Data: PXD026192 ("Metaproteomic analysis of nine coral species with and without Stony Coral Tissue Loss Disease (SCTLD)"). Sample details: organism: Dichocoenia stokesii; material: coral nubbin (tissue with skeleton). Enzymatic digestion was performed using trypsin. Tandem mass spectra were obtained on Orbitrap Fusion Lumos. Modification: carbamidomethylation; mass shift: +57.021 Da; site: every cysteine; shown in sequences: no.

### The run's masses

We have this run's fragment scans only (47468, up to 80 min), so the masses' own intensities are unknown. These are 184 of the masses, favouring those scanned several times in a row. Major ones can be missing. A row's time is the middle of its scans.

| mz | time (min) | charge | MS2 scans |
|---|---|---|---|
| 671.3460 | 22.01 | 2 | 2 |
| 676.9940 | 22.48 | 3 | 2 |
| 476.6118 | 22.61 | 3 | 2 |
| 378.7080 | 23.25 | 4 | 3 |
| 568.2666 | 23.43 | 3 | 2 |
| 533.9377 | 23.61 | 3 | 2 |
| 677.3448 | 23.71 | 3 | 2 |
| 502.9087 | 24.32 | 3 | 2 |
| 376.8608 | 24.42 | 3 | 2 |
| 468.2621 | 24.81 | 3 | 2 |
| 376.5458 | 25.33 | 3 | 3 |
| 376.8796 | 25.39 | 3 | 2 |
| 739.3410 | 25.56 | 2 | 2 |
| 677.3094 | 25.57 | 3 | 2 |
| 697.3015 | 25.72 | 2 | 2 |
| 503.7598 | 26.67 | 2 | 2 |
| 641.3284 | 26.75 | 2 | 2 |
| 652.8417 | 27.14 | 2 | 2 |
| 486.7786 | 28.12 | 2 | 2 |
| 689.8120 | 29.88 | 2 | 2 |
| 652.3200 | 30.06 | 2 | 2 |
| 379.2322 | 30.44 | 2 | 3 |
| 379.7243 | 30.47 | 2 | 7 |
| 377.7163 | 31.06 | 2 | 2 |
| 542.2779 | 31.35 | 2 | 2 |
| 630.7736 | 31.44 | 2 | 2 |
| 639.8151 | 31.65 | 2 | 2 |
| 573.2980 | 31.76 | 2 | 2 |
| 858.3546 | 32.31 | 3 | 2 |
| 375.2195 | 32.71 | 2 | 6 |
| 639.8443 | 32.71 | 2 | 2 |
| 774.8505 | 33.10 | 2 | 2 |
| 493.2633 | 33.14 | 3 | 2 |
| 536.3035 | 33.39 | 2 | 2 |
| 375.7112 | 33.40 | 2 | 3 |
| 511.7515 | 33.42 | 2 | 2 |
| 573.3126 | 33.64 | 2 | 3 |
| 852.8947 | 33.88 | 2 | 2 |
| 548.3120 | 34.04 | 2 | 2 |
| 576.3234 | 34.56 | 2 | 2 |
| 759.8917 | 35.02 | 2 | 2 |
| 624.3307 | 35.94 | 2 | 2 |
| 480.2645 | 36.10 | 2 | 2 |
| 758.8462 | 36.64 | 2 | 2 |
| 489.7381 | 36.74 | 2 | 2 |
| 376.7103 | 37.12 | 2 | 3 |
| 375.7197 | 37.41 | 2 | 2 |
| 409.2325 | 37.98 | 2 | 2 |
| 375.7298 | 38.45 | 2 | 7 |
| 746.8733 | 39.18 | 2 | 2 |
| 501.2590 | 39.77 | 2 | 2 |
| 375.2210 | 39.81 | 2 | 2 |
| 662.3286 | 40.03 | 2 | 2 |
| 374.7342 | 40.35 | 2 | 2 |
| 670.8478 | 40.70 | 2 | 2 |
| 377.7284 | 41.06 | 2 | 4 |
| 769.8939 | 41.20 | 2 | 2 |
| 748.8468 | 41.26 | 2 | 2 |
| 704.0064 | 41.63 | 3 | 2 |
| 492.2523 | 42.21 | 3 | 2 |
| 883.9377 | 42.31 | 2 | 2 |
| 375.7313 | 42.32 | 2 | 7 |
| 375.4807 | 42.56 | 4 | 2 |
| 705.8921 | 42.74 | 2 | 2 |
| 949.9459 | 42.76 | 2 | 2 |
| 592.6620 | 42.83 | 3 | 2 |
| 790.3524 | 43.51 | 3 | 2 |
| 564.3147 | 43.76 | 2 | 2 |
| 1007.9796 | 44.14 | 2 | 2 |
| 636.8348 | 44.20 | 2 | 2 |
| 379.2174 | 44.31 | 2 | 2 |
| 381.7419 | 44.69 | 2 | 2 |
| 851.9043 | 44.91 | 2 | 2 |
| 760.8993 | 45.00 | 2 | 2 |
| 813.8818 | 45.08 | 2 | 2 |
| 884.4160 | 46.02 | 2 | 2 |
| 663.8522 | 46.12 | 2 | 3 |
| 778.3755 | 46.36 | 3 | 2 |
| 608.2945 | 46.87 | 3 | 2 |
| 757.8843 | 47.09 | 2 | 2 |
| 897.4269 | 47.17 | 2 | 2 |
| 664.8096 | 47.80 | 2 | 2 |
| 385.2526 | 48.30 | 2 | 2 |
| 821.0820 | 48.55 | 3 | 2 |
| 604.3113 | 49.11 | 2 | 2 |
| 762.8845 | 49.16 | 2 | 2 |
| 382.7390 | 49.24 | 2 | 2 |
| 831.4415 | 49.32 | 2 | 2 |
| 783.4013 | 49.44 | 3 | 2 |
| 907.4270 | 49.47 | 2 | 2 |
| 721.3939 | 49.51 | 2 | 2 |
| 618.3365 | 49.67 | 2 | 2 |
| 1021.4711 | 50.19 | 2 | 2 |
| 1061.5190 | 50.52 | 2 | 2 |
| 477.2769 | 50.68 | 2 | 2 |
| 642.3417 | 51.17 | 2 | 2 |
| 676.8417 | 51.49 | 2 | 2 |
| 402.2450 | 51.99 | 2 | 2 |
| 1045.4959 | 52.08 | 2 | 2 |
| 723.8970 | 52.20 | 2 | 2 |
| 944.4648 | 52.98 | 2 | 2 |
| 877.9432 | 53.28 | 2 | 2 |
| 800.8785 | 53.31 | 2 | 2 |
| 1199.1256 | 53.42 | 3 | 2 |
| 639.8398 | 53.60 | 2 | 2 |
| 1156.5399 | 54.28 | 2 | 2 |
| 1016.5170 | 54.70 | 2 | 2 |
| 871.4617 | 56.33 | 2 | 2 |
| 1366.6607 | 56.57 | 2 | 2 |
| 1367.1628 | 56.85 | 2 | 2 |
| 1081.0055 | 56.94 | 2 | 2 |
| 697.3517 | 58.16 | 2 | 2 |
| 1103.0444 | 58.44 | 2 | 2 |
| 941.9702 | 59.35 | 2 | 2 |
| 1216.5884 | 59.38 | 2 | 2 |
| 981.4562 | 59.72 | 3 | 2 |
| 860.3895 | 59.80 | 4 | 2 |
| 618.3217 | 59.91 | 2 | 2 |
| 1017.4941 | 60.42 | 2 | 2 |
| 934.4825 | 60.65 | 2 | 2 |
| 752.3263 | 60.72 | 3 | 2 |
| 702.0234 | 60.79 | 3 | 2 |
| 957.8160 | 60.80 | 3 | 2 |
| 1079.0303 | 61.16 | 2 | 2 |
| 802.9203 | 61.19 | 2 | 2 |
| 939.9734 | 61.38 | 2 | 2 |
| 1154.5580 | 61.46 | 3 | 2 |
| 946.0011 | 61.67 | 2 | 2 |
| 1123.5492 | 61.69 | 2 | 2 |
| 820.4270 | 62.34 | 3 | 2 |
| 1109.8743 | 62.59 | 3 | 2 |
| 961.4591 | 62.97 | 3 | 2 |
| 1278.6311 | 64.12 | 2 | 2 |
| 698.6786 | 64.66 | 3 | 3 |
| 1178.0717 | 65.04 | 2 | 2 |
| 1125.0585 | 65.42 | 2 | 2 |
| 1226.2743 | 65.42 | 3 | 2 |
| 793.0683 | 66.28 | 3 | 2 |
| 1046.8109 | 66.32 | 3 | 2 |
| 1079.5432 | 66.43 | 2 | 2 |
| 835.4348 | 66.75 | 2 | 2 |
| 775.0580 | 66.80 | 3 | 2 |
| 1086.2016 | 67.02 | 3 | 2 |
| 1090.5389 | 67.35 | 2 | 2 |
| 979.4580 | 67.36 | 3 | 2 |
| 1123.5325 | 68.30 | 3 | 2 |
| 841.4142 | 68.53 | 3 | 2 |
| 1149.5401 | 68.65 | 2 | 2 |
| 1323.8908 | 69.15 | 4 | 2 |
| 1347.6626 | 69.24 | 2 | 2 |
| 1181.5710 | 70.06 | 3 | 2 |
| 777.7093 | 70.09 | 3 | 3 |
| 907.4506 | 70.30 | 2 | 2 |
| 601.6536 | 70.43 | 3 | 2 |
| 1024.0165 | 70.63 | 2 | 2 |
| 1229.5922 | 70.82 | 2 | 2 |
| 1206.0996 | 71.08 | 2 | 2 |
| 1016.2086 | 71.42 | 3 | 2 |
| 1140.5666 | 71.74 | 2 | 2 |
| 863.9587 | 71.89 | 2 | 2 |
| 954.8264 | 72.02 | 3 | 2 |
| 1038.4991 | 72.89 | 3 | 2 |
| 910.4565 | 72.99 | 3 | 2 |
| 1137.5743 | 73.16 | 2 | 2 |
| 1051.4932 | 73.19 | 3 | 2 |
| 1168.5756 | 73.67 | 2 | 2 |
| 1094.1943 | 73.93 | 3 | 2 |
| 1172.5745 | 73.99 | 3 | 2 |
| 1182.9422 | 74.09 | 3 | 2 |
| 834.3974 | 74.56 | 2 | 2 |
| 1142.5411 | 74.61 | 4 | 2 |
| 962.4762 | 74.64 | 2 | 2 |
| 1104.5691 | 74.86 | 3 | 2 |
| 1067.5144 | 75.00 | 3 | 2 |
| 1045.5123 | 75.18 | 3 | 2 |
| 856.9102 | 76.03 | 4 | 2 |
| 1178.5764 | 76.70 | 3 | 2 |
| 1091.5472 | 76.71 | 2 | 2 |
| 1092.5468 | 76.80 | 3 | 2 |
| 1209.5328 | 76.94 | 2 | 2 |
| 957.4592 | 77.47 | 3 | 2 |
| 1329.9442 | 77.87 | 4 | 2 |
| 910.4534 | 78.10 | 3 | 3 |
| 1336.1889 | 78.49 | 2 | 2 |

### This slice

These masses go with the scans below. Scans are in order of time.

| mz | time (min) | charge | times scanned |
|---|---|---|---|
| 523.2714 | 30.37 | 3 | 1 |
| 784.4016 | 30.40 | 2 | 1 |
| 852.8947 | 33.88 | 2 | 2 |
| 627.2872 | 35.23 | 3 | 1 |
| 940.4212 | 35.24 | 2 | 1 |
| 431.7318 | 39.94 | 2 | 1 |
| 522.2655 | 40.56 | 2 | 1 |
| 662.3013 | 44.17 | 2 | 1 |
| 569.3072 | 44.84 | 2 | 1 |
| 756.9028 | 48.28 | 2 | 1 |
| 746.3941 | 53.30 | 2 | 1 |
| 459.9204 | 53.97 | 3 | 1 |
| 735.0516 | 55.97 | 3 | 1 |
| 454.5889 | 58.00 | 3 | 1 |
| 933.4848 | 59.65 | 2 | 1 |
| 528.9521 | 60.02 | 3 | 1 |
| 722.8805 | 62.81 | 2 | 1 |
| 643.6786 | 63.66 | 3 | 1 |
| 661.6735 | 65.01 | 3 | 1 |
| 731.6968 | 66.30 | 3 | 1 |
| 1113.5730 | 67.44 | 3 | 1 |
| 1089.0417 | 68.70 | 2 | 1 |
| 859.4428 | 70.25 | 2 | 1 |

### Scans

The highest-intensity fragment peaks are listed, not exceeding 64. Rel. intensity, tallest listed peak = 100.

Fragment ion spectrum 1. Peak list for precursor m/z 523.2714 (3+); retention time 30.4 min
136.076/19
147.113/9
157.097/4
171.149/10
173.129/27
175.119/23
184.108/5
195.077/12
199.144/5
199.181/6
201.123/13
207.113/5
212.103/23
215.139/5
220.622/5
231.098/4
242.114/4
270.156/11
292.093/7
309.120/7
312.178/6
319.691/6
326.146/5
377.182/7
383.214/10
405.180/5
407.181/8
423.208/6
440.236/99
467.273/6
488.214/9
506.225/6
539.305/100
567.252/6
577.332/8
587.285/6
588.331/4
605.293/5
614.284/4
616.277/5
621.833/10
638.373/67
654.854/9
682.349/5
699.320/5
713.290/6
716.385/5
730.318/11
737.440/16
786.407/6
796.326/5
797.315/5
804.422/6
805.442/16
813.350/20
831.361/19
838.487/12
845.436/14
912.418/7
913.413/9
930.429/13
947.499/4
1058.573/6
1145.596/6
Peptide call: NPNPSGYTVVVGAHR (confidence 0.95) / PNNPSGYTVVVGAHR (confidence 0.05)
Assignments for the first candidate: 175.119 -> y_1; 312.178 -> y_2; 383.214 -> y_3; 440.236 -> y_4; 220.622 -> y_4++; 539.305 -> y_5; 270.156 -> y_5++; 638.373 -> y_6; 319.691 -> y_6++; 737.440 -> y_7; 838.487 -> y_8; 1058.573 -> y_10; 1145.596 -> y_11; 621.833 -> y_12++; 212.103 -> b_2; 326.146 -> b_3; 567.252 -> b_6; 730.318 -> b_7; 831.361 -> b_8; 930.429 -> b_9; 423.208 -> y_4-NH3; 195.077 -> b_2-NH3; 309.120 -> b_3-NH3; 713.290 -> b_7-NH3; 813.350 -> b_8-H2O; 912.418 -> b_9-H2O; 913.413 -> b_9-NH3; 184.108 -> a_2; 157.097 -> internal-VG; 171.149 -> internal-VV-CO; 173.129 -> internal-TV-CO; 199.144 -> internal-VV; 201.123 -> internal-TV; 242.114 -> internal-PSG; 405.180 -> internal-PSGY; 506.225 -> internal-PSGYT; 605.293 -> internal-PSGYTV; 136.076 -> imm Y

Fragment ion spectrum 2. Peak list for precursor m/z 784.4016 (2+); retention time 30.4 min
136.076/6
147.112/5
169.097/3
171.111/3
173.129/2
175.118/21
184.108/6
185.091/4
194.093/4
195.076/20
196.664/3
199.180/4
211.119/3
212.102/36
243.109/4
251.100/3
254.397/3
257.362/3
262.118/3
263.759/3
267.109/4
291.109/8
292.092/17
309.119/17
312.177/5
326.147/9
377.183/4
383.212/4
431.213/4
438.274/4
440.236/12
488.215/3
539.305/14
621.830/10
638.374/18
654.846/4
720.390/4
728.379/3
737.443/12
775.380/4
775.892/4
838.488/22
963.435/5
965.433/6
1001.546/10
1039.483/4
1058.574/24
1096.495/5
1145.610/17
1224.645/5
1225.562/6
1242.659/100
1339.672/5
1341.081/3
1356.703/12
The same neutral mass as scan 1, at another charge and at about the same time. Recurring here: that scan's y_4, y_5, y_6, y_7, y_8, y_10, y_11 and y_12++.
Peptide call: NPNPSGYTVVVGAHR (confidence 0.99)
Assignments: 175.118 -> y_1; 312.177 -> y_2; 383.212 -> y_3; 440.236 -> y_4; 539.305 -> y_5; 638.374 -> y_6; 737.443 -> y_7; 838.488 -> y_8; 1001.546 -> y_9; 1058.574 -> y_10; 1145.610 -> y_11; 1242.659 -> y_12; 621.830 -> y_12++; 1356.703 -> y_13; 212.102 -> b_2; 326.147 -> b_3; 1224.645 -> y_12-H2O; 1339.672 -> y_13-NH3; 194.093 -> b_2-H2O; 195.076 -> b_2-NH3; 309.119 -> b_3-NH3; 184.108 -> a_2; 775.892 -> p-NH3++; 185.091 -> internal-PS; 136.076 -> imm Y

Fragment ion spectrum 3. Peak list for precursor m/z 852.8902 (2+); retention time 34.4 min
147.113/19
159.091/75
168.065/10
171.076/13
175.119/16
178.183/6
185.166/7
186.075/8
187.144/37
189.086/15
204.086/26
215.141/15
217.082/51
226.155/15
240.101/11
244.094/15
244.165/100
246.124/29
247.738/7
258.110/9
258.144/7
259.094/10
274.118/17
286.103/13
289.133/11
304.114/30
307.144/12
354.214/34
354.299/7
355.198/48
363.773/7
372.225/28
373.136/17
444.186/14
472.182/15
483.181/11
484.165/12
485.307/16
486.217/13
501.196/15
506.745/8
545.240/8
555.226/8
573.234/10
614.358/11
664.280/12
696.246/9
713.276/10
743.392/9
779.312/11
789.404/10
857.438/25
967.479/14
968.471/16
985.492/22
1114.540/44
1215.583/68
Peptide call: TDSWTEQNEEIQPK (confidence 0.99)
Assignments: 147.113 -> y_1; 244.165 -> y_2; 372.225 -> y_3; 485.307 -> y_4; 743.392 -> y_6; 857.438 -> y_7; 985.492 -> y_8; 1114.540 -> y_9; 1215.583 -> y_10; 217.082 -> b_2; 304.114 -> b_3; 226.155 -> y_2-H2O; 354.214 -> y_3-H2O; 355.198 -> y_3-NH3; 967.479 -> y_8-H2O; 968.471 -> y_8-NH3; 286.103 -> b_3-H2O; 472.182 -> b_4-H2O; 573.234 -> b_5-H2O; 189.086 -> a_2; 244.094 -> internal-NE; 246.124 -> internal-SW-CO; 258.110 -> internal-EQ; 259.094 -> internal-EE; 274.118 -> internal-SW; 373.136 -> internal-NEE; 486.217 -> internal-NEEI; 501.196 -> internal-EQNE; 159.091 -> imm W

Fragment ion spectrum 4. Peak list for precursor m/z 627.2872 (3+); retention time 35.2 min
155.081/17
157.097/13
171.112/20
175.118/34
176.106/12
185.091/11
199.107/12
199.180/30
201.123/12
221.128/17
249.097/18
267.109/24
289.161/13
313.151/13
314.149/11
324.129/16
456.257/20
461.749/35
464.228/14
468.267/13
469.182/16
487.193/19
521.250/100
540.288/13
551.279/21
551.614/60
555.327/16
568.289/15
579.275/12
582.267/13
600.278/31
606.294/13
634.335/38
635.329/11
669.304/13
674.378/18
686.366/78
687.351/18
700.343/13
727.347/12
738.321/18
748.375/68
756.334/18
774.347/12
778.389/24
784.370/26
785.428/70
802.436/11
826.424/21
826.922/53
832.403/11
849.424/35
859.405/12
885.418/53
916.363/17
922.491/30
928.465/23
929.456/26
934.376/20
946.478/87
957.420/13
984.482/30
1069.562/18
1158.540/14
Peptide call: Q(deam)HGYLSSCPTNLGTGMR (confidence 0.99)
Assignments: 175.118 -> y_1; 464.228 -> y_4; 521.250 -> y_5; 634.335 -> y_6; 748.375 -> y_7; 849.424 -> y_8; 946.478 -> y_9; 267.109 -> b_2; 324.129 -> b_3; 487.193 -> b_4; 600.278 -> b_5; 774.347 -> b_7; 934.376 -> b_8; 832.403 -> y_8-NH3; 928.465 -> y_9-H2O; 929.456 -> y_9-NH3; 249.097 -> b_2-H2O; 469.182 -> b_4-H2O; 582.267 -> b_5-H2O; 669.304 -> b_6-H2O; 756.334 -> b_7-H2O; 916.363 -> b_8-H2O; 171.112 -> internal-LG; 199.107 -> internal-PT; 201.123 -> internal-LS; 313.151 -> internal-PTN

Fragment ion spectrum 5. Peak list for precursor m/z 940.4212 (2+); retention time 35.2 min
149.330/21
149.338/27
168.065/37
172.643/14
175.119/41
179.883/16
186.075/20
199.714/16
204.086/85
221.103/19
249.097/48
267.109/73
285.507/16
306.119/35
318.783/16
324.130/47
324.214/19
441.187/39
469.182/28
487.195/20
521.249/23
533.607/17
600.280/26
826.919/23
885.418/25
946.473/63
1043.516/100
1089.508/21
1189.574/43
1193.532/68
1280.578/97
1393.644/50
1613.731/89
The same neutral mass as scan 4, in a different charge state and at about the same time. The peaks in common include that scan's b_2, b_3, b_4, b_5, y_1, y_5 and y_9.
Peptide call: Q(deam)HGYLSSCPTNLGTGMR (confidence 0.99)
Assignments: 175.119 -> y_1; 521.249 -> y_5; 946.473 -> y_9; 1193.532 -> y_11; 1280.578 -> y_12; 1393.644 -> y_13; 1613.731 -> y_15; 267.109 -> b_2; 324.130 -> b_3; 487.195 -> b_4; 600.280 -> b_5; 249.097 -> b_2-H2O; 306.119 -> b_3-H2O; 469.182 -> b_4-H2O

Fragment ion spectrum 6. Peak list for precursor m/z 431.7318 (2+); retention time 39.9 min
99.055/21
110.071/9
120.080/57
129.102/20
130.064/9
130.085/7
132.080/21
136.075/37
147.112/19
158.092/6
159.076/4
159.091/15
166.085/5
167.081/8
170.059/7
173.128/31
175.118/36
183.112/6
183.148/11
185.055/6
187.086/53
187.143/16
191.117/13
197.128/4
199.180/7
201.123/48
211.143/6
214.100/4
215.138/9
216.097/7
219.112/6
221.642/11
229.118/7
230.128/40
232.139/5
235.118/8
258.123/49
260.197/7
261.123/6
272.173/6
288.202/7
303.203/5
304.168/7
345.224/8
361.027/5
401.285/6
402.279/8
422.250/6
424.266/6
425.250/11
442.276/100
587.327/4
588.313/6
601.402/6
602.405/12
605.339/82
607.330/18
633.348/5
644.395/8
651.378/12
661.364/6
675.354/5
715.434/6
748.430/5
Peptide call: AWYPLGR (confidence 0.90)
Assignments: 175.118 -> y_1; 232.139 -> y_2; 345.224 -> y_3; 442.276 -> y_4; 221.642 -> y_4++; 605.339 -> y_5; 258.123 -> b_2; 158.092 -> y_1-NH3; 424.266 -> y_4-H2O; 425.250 -> y_4-NH3; 588.313 -> y_5-NH3; 230.128 -> a_2; 183.148 -> internal-PL-CO; 211.143 -> internal-PL; 261.123 -> internal-YP; 136.075 -> imm Y; 159.091 -> imm W

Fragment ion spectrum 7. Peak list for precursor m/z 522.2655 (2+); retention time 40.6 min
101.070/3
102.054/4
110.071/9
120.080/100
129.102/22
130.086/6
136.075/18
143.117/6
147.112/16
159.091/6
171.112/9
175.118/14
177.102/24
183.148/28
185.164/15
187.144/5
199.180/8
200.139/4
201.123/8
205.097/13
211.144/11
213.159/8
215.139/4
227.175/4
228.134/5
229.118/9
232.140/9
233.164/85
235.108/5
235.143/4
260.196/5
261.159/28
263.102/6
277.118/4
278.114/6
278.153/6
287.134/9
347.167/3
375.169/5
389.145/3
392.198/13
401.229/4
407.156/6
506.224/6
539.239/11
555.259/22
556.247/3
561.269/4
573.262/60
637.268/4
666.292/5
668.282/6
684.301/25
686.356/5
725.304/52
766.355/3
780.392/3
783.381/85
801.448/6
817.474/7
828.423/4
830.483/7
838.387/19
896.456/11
Peptide call: FLVEYNMK (confidence 0.99)
Assignments: 147.112 -> y_1; 278.153 -> y_2; 392.198 -> y_3; 555.259 -> y_4; 684.301 -> y_5; 896.456 -> y_7; 261.159 -> b_2; 129.102 -> y_1-H2O; 130.086 -> y_1-NH3; 375.169 -> y_3-NH3; 666.292 -> y_5-H2O; 233.164 -> a_2; 185.164 -> internal-LV-CO; 201.123 -> internal-VE-CO; 213.159 -> internal-LV; 229.118 -> internal-VE; 278.114 -> internal-YN; 389.145 -> internal-EYN-H2O; 407.156 -> internal-EYN; 506.224 -> internal-VEYN; 102.054 -> imm E; 120.080 -> imm F; 136.075 -> imm Y

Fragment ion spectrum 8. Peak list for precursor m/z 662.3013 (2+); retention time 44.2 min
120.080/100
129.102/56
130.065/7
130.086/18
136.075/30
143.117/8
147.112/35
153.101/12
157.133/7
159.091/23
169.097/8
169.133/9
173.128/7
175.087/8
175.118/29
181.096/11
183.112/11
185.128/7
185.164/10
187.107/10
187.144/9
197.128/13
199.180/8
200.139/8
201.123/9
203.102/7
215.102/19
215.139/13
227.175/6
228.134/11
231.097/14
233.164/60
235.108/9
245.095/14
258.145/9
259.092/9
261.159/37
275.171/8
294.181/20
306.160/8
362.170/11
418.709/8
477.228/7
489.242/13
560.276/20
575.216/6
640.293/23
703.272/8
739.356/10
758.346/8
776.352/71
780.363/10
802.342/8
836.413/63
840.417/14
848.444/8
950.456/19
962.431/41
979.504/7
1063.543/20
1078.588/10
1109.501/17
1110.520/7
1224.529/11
Peptide call: VDFWDTAGQER (confidence 0.99)
Assignments: 175.118 -> y_1; 489.242 -> y_4; 560.276 -> y_5; 776.352 -> y_7; 962.431 -> y_8; 1109.501 -> y_9; 1224.529 -> y_10; 215.102 -> b_2; 362.170 -> b_3; 758.346 -> y_7-H2O; 187.107 -> a_2; 120.080 -> imm F; 159.091 -> imm W

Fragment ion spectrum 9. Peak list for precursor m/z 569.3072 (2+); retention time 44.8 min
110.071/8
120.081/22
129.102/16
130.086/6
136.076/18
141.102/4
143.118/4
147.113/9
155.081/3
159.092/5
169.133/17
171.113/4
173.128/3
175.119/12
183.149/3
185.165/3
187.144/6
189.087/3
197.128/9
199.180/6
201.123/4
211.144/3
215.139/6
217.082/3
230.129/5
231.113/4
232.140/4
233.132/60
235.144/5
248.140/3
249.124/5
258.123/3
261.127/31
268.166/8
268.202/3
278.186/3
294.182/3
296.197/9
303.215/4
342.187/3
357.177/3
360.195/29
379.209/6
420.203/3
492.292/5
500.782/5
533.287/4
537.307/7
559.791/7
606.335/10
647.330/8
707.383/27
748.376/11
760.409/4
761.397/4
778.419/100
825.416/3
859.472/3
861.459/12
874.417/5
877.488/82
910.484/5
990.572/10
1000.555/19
Peptide call: M(ox)LVATNLFGR (confidence 0.99)
Assignments: 175.119 -> y_1; 232.140 -> y_2; 379.209 -> y_3; 492.292 -> y_4; 606.335 -> y_5; 707.383 -> y_6; 778.419 -> y_7; 877.488 -> y_8; 990.572 -> y_9; 261.127 -> b_2; 360.195 -> b_3; 760.409 -> y_7-H2O; 761.397 -> y_7-NH3; 859.472 -> y_8-H2O; 197.128 -> b_2-CH4SO; 296.197 -> b_3-CH4SO; 342.187 -> b_3-H2O; 233.132 -> a_2; 537.307 -> p-CH4SO++; 143.118 -> internal-VA-CO; 171.113 -> internal-VA; 120.081 -> imm F

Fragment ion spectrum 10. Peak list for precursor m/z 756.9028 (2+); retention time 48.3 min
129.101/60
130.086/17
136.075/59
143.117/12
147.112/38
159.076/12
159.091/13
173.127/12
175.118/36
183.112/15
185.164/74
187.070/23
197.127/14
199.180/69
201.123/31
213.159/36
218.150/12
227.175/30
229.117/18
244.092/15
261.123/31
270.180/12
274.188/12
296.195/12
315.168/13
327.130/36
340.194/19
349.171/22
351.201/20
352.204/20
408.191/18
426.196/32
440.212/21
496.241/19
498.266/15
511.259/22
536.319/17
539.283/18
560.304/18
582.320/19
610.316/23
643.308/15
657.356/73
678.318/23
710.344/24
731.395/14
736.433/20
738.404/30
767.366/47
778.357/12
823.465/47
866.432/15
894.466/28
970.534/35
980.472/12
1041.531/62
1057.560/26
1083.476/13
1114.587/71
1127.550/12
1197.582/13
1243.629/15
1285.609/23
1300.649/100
Peptide call: VLGEGSFSTVYVVR (confidence 0.90)
Assignments: 175.118 -> y_1; 274.188 -> y_2; 536.319 -> y_4; 736.433 -> y_6; 823.465 -> y_7; 970.534 -> y_8; 1057.560 -> y_9; 1114.587 -> y_10; 1243.629 -> y_11; 1300.649 -> y_12; 213.159 -> b_2; 270.180 -> b_3; 185.164 -> a_2; 244.092 -> internal-GEG; 136.075 -> imm Y

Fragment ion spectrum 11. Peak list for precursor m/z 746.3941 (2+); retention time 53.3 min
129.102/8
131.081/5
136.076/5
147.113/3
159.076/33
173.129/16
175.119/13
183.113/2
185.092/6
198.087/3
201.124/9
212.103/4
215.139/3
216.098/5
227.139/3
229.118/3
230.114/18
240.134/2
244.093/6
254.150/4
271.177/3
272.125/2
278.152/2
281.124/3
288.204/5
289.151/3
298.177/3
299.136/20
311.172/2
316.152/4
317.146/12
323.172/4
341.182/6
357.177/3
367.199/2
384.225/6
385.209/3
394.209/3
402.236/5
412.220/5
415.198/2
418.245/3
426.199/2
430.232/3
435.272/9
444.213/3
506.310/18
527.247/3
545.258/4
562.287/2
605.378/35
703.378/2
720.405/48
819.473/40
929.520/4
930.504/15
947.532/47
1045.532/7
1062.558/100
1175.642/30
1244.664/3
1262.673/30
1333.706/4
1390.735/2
Peptide call: SAASLPNLSKASSMK (confidence 0.90)
Assignments: 147.113 -> y_1; 278.152 -> y_2; 1062.558 -> y_10; 1175.642 -> y_11; 1262.673 -> y_12; 1333.706 -> y_13; 159.076 -> b_2; 230.114 -> b_3; 317.146 -> b_4; 430.232 -> b_5; 129.102 -> y_1-H2O; 1045.532 -> y_10-NH3; 1244.664 -> y_12-H2O; 212.103 -> b_3-H2O; 299.136 -> b_4-H2O; 412.220 -> b_5-H2O; 131.081 -> a_2; 289.151 -> a_4; 402.236 -> a_5; 173.129 -> internal-SL-CO; 183.113 -> internal-SL-H2O; 201.124 -> internal-SL; 298.177 -> internal-SLP

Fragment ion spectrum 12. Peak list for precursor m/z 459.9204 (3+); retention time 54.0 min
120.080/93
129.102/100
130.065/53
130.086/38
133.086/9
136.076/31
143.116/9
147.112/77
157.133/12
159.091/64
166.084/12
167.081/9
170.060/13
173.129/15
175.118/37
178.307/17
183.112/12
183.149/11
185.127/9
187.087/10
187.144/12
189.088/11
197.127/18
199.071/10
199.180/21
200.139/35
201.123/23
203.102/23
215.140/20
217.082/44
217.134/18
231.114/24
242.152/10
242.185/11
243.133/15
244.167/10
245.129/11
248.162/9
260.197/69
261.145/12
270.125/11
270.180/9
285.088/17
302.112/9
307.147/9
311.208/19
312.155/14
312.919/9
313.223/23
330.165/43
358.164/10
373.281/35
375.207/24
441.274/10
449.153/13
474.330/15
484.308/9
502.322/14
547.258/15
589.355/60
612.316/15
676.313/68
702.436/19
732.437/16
Peptide call: KVM(ox)WDLSELLK (confidence 0.99)
Assignments: 147.112 -> y_1; 260.197 -> y_2; 373.281 -> y_3; 187.144 -> y_3++; 502.322 -> y_4; 589.355 -> y_5; 702.436 -> y_6; 375.207 -> b_3; 676.313 -> b_5; 129.102 -> y_1-H2O; 130.086 -> y_1-NH3; 242.185 -> y_2-H2O; 484.308 -> y_4-H2O; 311.208 -> b_3-CH4SO; 612.316 -> b_5-CH4SO; 312.155 -> internal-LSE-H2O; 330.165 -> internal-LSE; 159.091 -> imm W

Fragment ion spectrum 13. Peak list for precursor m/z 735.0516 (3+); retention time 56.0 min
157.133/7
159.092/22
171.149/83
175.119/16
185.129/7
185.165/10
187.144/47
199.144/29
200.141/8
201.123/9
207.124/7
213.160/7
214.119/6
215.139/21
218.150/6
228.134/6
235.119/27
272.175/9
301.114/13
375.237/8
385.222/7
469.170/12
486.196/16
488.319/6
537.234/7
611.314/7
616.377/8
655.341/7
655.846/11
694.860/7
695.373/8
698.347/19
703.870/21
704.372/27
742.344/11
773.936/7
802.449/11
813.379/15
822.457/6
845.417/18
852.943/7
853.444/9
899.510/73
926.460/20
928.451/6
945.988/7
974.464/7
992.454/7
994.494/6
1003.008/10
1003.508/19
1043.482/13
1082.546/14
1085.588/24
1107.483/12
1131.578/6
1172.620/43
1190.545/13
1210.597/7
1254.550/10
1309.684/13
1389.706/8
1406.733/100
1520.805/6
Peptide call: VVNGENALPHSWPWQISLR (confidence 0.75) / something unlisted (confidence 0.25)
Assignments: 175.119 -> y_1; 375.237 -> y_3; 488.319 -> y_4; 616.377 -> y_5; 802.449 -> y_6; 899.510 -> y_7; 1085.588 -> y_8; 1172.620 -> y_9; 1309.684 -> y_10; 655.341 -> y_10++; 1406.733 -> y_11; 703.870 -> y_11++; 945.988 -> y_16++; 1003.008 -> y_17++; 199.144 -> b_2; 1389.706 -> y_11-NH3; 694.860 -> y_11-H2O++; 994.494 -> y_17-NH3++; 171.149 -> a_2; 157.133 -> internal-AL-CO; 185.129 -> internal-AL; 201.123 -> internal-IS; 207.124 -> internal-PH-CO; 214.119 -> internal-VN; 235.119 -> internal-PH; 301.114 -> internal-NGE; 159.092 -> imm W; 704.372 -> y_11++ M+1; 1003.508 -> y_17++ M+1

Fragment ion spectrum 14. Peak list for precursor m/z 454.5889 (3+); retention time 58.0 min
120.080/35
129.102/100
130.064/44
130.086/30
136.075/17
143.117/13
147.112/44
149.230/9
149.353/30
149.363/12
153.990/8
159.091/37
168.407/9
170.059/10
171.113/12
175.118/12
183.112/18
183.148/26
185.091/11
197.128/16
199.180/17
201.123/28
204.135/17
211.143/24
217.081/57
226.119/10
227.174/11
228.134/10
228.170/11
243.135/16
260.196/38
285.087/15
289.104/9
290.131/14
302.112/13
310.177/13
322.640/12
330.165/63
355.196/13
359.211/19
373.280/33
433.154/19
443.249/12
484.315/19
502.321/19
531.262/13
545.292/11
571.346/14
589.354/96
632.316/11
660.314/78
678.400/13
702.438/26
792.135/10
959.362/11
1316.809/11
Compared with scan 12, the neutral mass is about 15.99 Da lighter. Shared peaks include scan 12's y_1, y_2, y_3, y_4, y_5 and y_6. Moved by the same mass: scan 12's b_3 to 359.211, b_5 to 660.314.
Peptide call: KVMWDLSELLK (confidence 0.99)
Assignments: 147.112 -> y_1; 260.196 -> y_2; 373.280 -> y_3; 502.321 -> y_4; 589.354 -> y_5; 702.438 -> y_6; 228.170 -> b_2; 359.211 -> b_3; 545.292 -> b_4; 660.314 -> b_5; 129.102 -> y_1-H2O; 130.086 -> y_1-NH3; 484.315 -> y_4-H2O; 571.346 -> y_5-H2O; 211.143 -> b_2-NH3; 632.316 -> a_5; 330.165 -> internal-LSE; 433.154 -> internal-MWD; 443.249 -> internal-LSEL; 159.091 -> imm W

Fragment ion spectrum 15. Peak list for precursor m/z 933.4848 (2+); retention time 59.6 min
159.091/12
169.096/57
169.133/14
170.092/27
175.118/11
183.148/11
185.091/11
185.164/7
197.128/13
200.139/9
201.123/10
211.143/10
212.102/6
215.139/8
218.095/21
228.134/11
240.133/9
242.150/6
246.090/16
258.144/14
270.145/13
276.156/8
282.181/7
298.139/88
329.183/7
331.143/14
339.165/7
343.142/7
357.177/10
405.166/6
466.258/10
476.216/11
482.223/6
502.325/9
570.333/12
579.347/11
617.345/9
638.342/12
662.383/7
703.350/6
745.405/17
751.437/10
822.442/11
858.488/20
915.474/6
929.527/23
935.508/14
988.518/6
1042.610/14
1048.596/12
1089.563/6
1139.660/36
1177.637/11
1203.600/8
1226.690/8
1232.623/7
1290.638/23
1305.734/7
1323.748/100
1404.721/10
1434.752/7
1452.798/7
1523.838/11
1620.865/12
Peptide call: NMPAEPSPLALQDLIEK (confidence 0.99)
Assignments: 276.156 -> y_2; 502.325 -> y_4; 617.345 -> y_5; 745.405 -> y_6; 858.488 -> y_7; 929.527 -> y_8; 1042.610 -> y_9; 1139.660 -> y_10; 570.333 -> y_10++; 1226.690 -> y_11; 1323.748 -> y_12; 662.383 -> y_12++; 1452.798 -> y_13; 1523.838 -> y_14; 1620.865 -> y_15; 246.090 -> b_2; 343.142 -> b_3; 258.144 -> y_2-H2O; 1305.734 -> y_12-H2O; 218.095 -> a_2; 282.181 -> internal-PLA; 298.139 -> internal-PAE; 357.177 -> internal-LQD; 482.223 -> internal-PAEPS; 579.347 -> internal-PSPLAL

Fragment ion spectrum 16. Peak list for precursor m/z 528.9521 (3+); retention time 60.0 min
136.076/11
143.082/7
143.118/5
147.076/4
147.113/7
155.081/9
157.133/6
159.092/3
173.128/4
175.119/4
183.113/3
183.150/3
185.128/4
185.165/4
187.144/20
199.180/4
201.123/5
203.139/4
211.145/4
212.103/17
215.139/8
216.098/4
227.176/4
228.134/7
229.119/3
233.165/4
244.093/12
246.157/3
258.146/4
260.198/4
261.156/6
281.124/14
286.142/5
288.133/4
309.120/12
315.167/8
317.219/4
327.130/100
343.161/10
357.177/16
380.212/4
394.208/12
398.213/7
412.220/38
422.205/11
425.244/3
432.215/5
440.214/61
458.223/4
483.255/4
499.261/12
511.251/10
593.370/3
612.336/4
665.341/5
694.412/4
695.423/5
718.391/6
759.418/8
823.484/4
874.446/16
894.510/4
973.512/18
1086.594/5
Peptide call: unknown

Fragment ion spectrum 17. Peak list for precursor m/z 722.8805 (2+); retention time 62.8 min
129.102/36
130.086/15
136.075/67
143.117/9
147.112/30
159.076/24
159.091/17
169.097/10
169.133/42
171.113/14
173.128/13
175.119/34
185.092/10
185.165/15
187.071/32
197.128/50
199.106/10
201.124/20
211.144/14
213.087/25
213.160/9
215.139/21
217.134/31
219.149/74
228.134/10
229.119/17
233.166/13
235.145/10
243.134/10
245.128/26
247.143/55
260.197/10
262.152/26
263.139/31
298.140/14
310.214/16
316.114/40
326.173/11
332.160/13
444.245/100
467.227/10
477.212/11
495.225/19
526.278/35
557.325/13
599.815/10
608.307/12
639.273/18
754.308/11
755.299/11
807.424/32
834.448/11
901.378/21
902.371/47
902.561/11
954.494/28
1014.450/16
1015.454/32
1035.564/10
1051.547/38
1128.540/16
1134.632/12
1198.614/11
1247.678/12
Peptide call: FVFPFSYIPAEK (confidence 0.99)
Assignments: 147.112 -> y_1; 444.245 -> y_4; 557.325 -> y_5; 807.424 -> y_7; 954.494 -> y_8; 1051.547 -> y_9; 526.278 -> y_9++; 1198.614 -> y_10; 599.815 -> y_10++; 247.143 -> b_2; 129.102 -> y_1-H2O; 130.086 -> y_1-NH3; 219.149 -> a_2; 298.140 -> internal-PAE; 332.160 -> internal-PFS; 495.225 -> internal-PFSY; 608.307 -> internal-PFSYI; 136.075 -> imm Y

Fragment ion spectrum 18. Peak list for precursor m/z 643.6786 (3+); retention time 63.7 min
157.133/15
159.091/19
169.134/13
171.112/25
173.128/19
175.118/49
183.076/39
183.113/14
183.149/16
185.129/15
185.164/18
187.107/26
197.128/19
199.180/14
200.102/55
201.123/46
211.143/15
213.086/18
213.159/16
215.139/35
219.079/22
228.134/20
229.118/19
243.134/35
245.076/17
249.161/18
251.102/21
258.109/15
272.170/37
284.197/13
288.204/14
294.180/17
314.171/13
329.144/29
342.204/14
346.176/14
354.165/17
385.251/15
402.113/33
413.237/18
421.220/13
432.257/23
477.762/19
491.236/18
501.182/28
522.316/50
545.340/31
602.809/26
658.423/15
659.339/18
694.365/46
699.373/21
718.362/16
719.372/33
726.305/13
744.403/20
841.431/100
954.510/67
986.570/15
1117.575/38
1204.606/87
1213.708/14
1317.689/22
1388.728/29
Peptide call: AQELVALSYLFGDHLPR (confidence 0.99)
Assignments: 175.118 -> y_1; 272.170 -> y_2; 385.251 -> y_3; 522.316 -> y_4; 694.365 -> y_6; 841.431 -> y_7; 421.220 -> y_7++; 954.510 -> y_8; 477.762 -> y_8++; 1117.575 -> y_9; 1204.606 -> y_10; 602.809 -> y_10++; 1317.689 -> y_11; 659.339 -> y_11++; 1388.728 -> y_12; 744.403 -> y_13++; 200.102 -> b_2; 329.144 -> b_3; 183.076 -> b_2-NH3; 157.133 -> internal-AL-CO; 171.112 -> internal-VA; 173.128 -> internal-LS-CO; 183.113 -> internal-LS-H2O; 183.149 -> internal-LP-CO; 185.129 -> internal-AL; 185.164 -> internal-LV-CO; 201.123 -> internal-LS; 211.143 -> internal-LP; 213.159 -> internal-LV; 215.139 -> internal-EL-CO; 243.134 -> internal-EL; 251.102 -> internal-SY; 258.109 -> internal-QE; 284.197 -> internal-LVA; 413.237 -> internal-ELVA

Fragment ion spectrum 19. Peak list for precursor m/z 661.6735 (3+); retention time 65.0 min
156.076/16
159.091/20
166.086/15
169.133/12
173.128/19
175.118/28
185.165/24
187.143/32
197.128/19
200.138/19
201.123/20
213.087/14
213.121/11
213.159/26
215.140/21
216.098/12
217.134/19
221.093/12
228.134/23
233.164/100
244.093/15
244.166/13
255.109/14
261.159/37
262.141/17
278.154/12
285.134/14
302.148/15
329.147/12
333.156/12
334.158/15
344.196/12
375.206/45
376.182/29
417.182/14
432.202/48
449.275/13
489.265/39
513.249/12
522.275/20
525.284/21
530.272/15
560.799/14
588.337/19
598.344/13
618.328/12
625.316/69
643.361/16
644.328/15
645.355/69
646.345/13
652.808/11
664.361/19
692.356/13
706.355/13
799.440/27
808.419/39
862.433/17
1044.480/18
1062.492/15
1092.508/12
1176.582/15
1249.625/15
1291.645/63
Peptide call: unassigned

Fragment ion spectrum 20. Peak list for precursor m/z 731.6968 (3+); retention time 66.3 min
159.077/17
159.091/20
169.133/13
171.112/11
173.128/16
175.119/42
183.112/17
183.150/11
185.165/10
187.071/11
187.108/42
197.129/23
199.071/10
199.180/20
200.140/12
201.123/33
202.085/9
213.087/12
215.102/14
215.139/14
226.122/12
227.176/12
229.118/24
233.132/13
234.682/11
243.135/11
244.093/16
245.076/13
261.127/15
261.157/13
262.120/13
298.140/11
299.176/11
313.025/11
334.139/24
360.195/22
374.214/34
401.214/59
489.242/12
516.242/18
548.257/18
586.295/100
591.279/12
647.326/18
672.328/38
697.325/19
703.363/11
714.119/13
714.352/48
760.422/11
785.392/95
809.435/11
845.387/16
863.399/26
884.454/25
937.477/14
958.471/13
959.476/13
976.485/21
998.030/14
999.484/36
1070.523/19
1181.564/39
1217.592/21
Peptide call: M(ox)LVGMVDTIFADVAQPDQAR (confidence 0.99)
Assignments: 175.119 -> y_1; 374.214 -> y_3; 489.242 -> y_4; 586.295 -> y_5; 714.352 -> y_6; 785.392 -> y_7; 884.454 -> y_8; 999.484 -> y_9; 1070.523 -> y_10; 1217.592 -> y_11; 261.127 -> b_2; 360.195 -> b_3; 548.257 -> b_5; 647.326 -> b_6; 863.399 -> b_8; 976.485 -> b_9; 697.325 -> y_6-NH3; 197.129 -> b_2-CH4SO; 845.387 -> b_8-H2O; 958.471 -> b_9-H2O; 233.132 -> a_2; 159.077 -> internal-AD-CO; 171.112 -> internal-VA; 187.071 -> internal-AD; 187.108 -> internal-VD-CO; 213.087 -> internal-PD; 215.102 -> internal-VD; 215.139 -> internal-TI; 244.093 -> internal-DQ; 334.139 -> internal-FAD; 959.476 -> b_9-H2O M+1

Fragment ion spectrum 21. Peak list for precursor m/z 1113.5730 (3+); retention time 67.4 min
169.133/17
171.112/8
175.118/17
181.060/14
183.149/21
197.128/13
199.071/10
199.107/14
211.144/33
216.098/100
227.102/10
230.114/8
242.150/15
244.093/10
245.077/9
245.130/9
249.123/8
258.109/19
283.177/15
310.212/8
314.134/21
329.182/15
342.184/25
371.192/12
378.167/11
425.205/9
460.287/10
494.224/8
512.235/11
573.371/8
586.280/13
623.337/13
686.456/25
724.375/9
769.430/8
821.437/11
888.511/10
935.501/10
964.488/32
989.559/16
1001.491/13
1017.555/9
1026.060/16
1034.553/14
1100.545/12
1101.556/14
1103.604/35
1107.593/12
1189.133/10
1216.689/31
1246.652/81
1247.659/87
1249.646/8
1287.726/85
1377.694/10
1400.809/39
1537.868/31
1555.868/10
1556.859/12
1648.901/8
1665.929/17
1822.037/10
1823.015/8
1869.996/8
Peptide call: unassigned

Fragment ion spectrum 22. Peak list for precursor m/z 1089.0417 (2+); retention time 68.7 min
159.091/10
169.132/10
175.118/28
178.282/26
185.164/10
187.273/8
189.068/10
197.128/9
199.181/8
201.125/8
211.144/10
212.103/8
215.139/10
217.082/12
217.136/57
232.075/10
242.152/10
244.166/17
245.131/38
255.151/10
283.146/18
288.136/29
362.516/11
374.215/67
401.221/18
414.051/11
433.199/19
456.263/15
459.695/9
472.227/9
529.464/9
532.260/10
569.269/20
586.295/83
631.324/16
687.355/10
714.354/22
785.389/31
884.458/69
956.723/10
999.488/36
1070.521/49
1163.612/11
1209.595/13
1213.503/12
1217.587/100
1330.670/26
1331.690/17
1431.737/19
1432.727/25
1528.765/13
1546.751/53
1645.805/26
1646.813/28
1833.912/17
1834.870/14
Against scan 20, the neutral mass is about 16.00 Da lighter. Shared peaks include that scan's y_3, y_5, y_6, y_7, y_8, y_9, y_10 and y_11. Shifted by that mass: scan 20's b_2 to 245.131, b_5 to 532.260, b_6 to 631.324.
Peptide call: MLVGMVDTIFADVAQPDQAR (confidence 0.99)
Assignments: 175.118 -> y_1; 374.215 -> y_3; 586.295 -> y_5; 714.354 -> y_6; 785.389 -> y_7; 884.458 -> y_8; 999.488 -> y_9; 1070.521 -> y_10; 1217.587 -> y_11; 1330.670 -> y_12; 1431.737 -> y_13; 1546.751 -> y_14; 1645.805 -> y_15; 245.131 -> b_2; 401.221 -> b_4; 532.260 -> b_5; 631.324 -> b_6; 569.269 -> y_5-NH3; 217.136 -> a_2; 189.068 -> internal-GM; 197.128 -> internal-TI-H2O; 215.139 -> internal-TI; 217.082 -> internal-DT; 288.136 -> internal-VGM; 1646.813 -> y_15 M+1

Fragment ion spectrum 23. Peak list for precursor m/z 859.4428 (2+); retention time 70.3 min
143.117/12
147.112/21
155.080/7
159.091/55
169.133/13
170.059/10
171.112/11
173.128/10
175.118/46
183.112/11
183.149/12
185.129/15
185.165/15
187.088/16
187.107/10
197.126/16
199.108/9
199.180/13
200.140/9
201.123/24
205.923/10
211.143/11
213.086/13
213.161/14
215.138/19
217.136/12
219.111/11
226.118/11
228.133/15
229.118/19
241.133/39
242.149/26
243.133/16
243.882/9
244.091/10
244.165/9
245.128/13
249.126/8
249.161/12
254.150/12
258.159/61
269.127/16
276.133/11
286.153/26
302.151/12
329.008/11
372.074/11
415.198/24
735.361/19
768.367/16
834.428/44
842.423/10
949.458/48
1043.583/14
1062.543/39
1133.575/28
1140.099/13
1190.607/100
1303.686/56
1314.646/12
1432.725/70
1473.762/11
Peptide call: WVELGALDVMQMLGR (confidence 0.99)
Assignments: 175.118 -> y_1; 735.361 -> y_6; 834.428 -> y_7; 949.458 -> y_8; 1062.543 -> y_9; 1133.575 -> y_10; 1190.607 -> y_11; 1303.686 -> y_12; 1432.725 -> y_13; 286.153 -> b_2; 415.198 -> b_3; 258.159 -> a_2; 143.117 -> internal-LG-CO; 171.112 -> internal-LG; 185.129 -> internal-AL; 201.123 -> internal-VE-CO; 215.138 -> internal-EL-CO; 229.118 -> internal-VE; 242.149 -> internal-LGA; 243.133 -> internal-EL; 302.151 -> internal-MLG; 159.091 -> imm W

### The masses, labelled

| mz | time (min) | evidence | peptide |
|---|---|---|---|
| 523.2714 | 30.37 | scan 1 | NPNPSGYTVVVGAHR |
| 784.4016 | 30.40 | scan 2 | NPNPSGYTVVVGAHR |
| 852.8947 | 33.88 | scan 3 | TDSWTEQNEEIQPK |
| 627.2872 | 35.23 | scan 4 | Q(deam)HGYLSSCPTNLGTGMR |
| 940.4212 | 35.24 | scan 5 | Q(deam)HGYLSSCPTNLGTGMR |
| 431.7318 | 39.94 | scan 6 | AWYPLGR |
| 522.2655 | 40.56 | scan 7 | FLVEYNMK |
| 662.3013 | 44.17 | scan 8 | VDFWDTAGQER |
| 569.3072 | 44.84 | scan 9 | M(ox)LVATNLFGR |
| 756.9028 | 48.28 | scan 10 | VLGEGSFSTVYVVR |
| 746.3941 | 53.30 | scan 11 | SAASLPNLSKASSMK |
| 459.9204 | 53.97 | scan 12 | KVM(ox)WDLSELLK |
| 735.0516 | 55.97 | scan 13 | VVNGENALPHSWPWQISLR (uncertain) |
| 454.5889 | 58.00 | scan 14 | KVMWDLSELLK |
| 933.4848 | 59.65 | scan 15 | NMPAEPSPLALQDLIEK |
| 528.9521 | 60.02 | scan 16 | unassigned |
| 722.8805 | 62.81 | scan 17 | FVFPFSYIPAEK |
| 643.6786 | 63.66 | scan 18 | AQELVALSYLFGDHLPR |
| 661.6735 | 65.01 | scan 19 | unassigned |
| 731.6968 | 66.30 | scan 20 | M(ox)LVGMVDTIFADVAQPDQAR |
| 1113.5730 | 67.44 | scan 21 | unassigned |
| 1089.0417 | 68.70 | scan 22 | MLVGMVDTIFADVAQPDQAR |
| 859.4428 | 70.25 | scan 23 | WVELGALDVMQMLGR |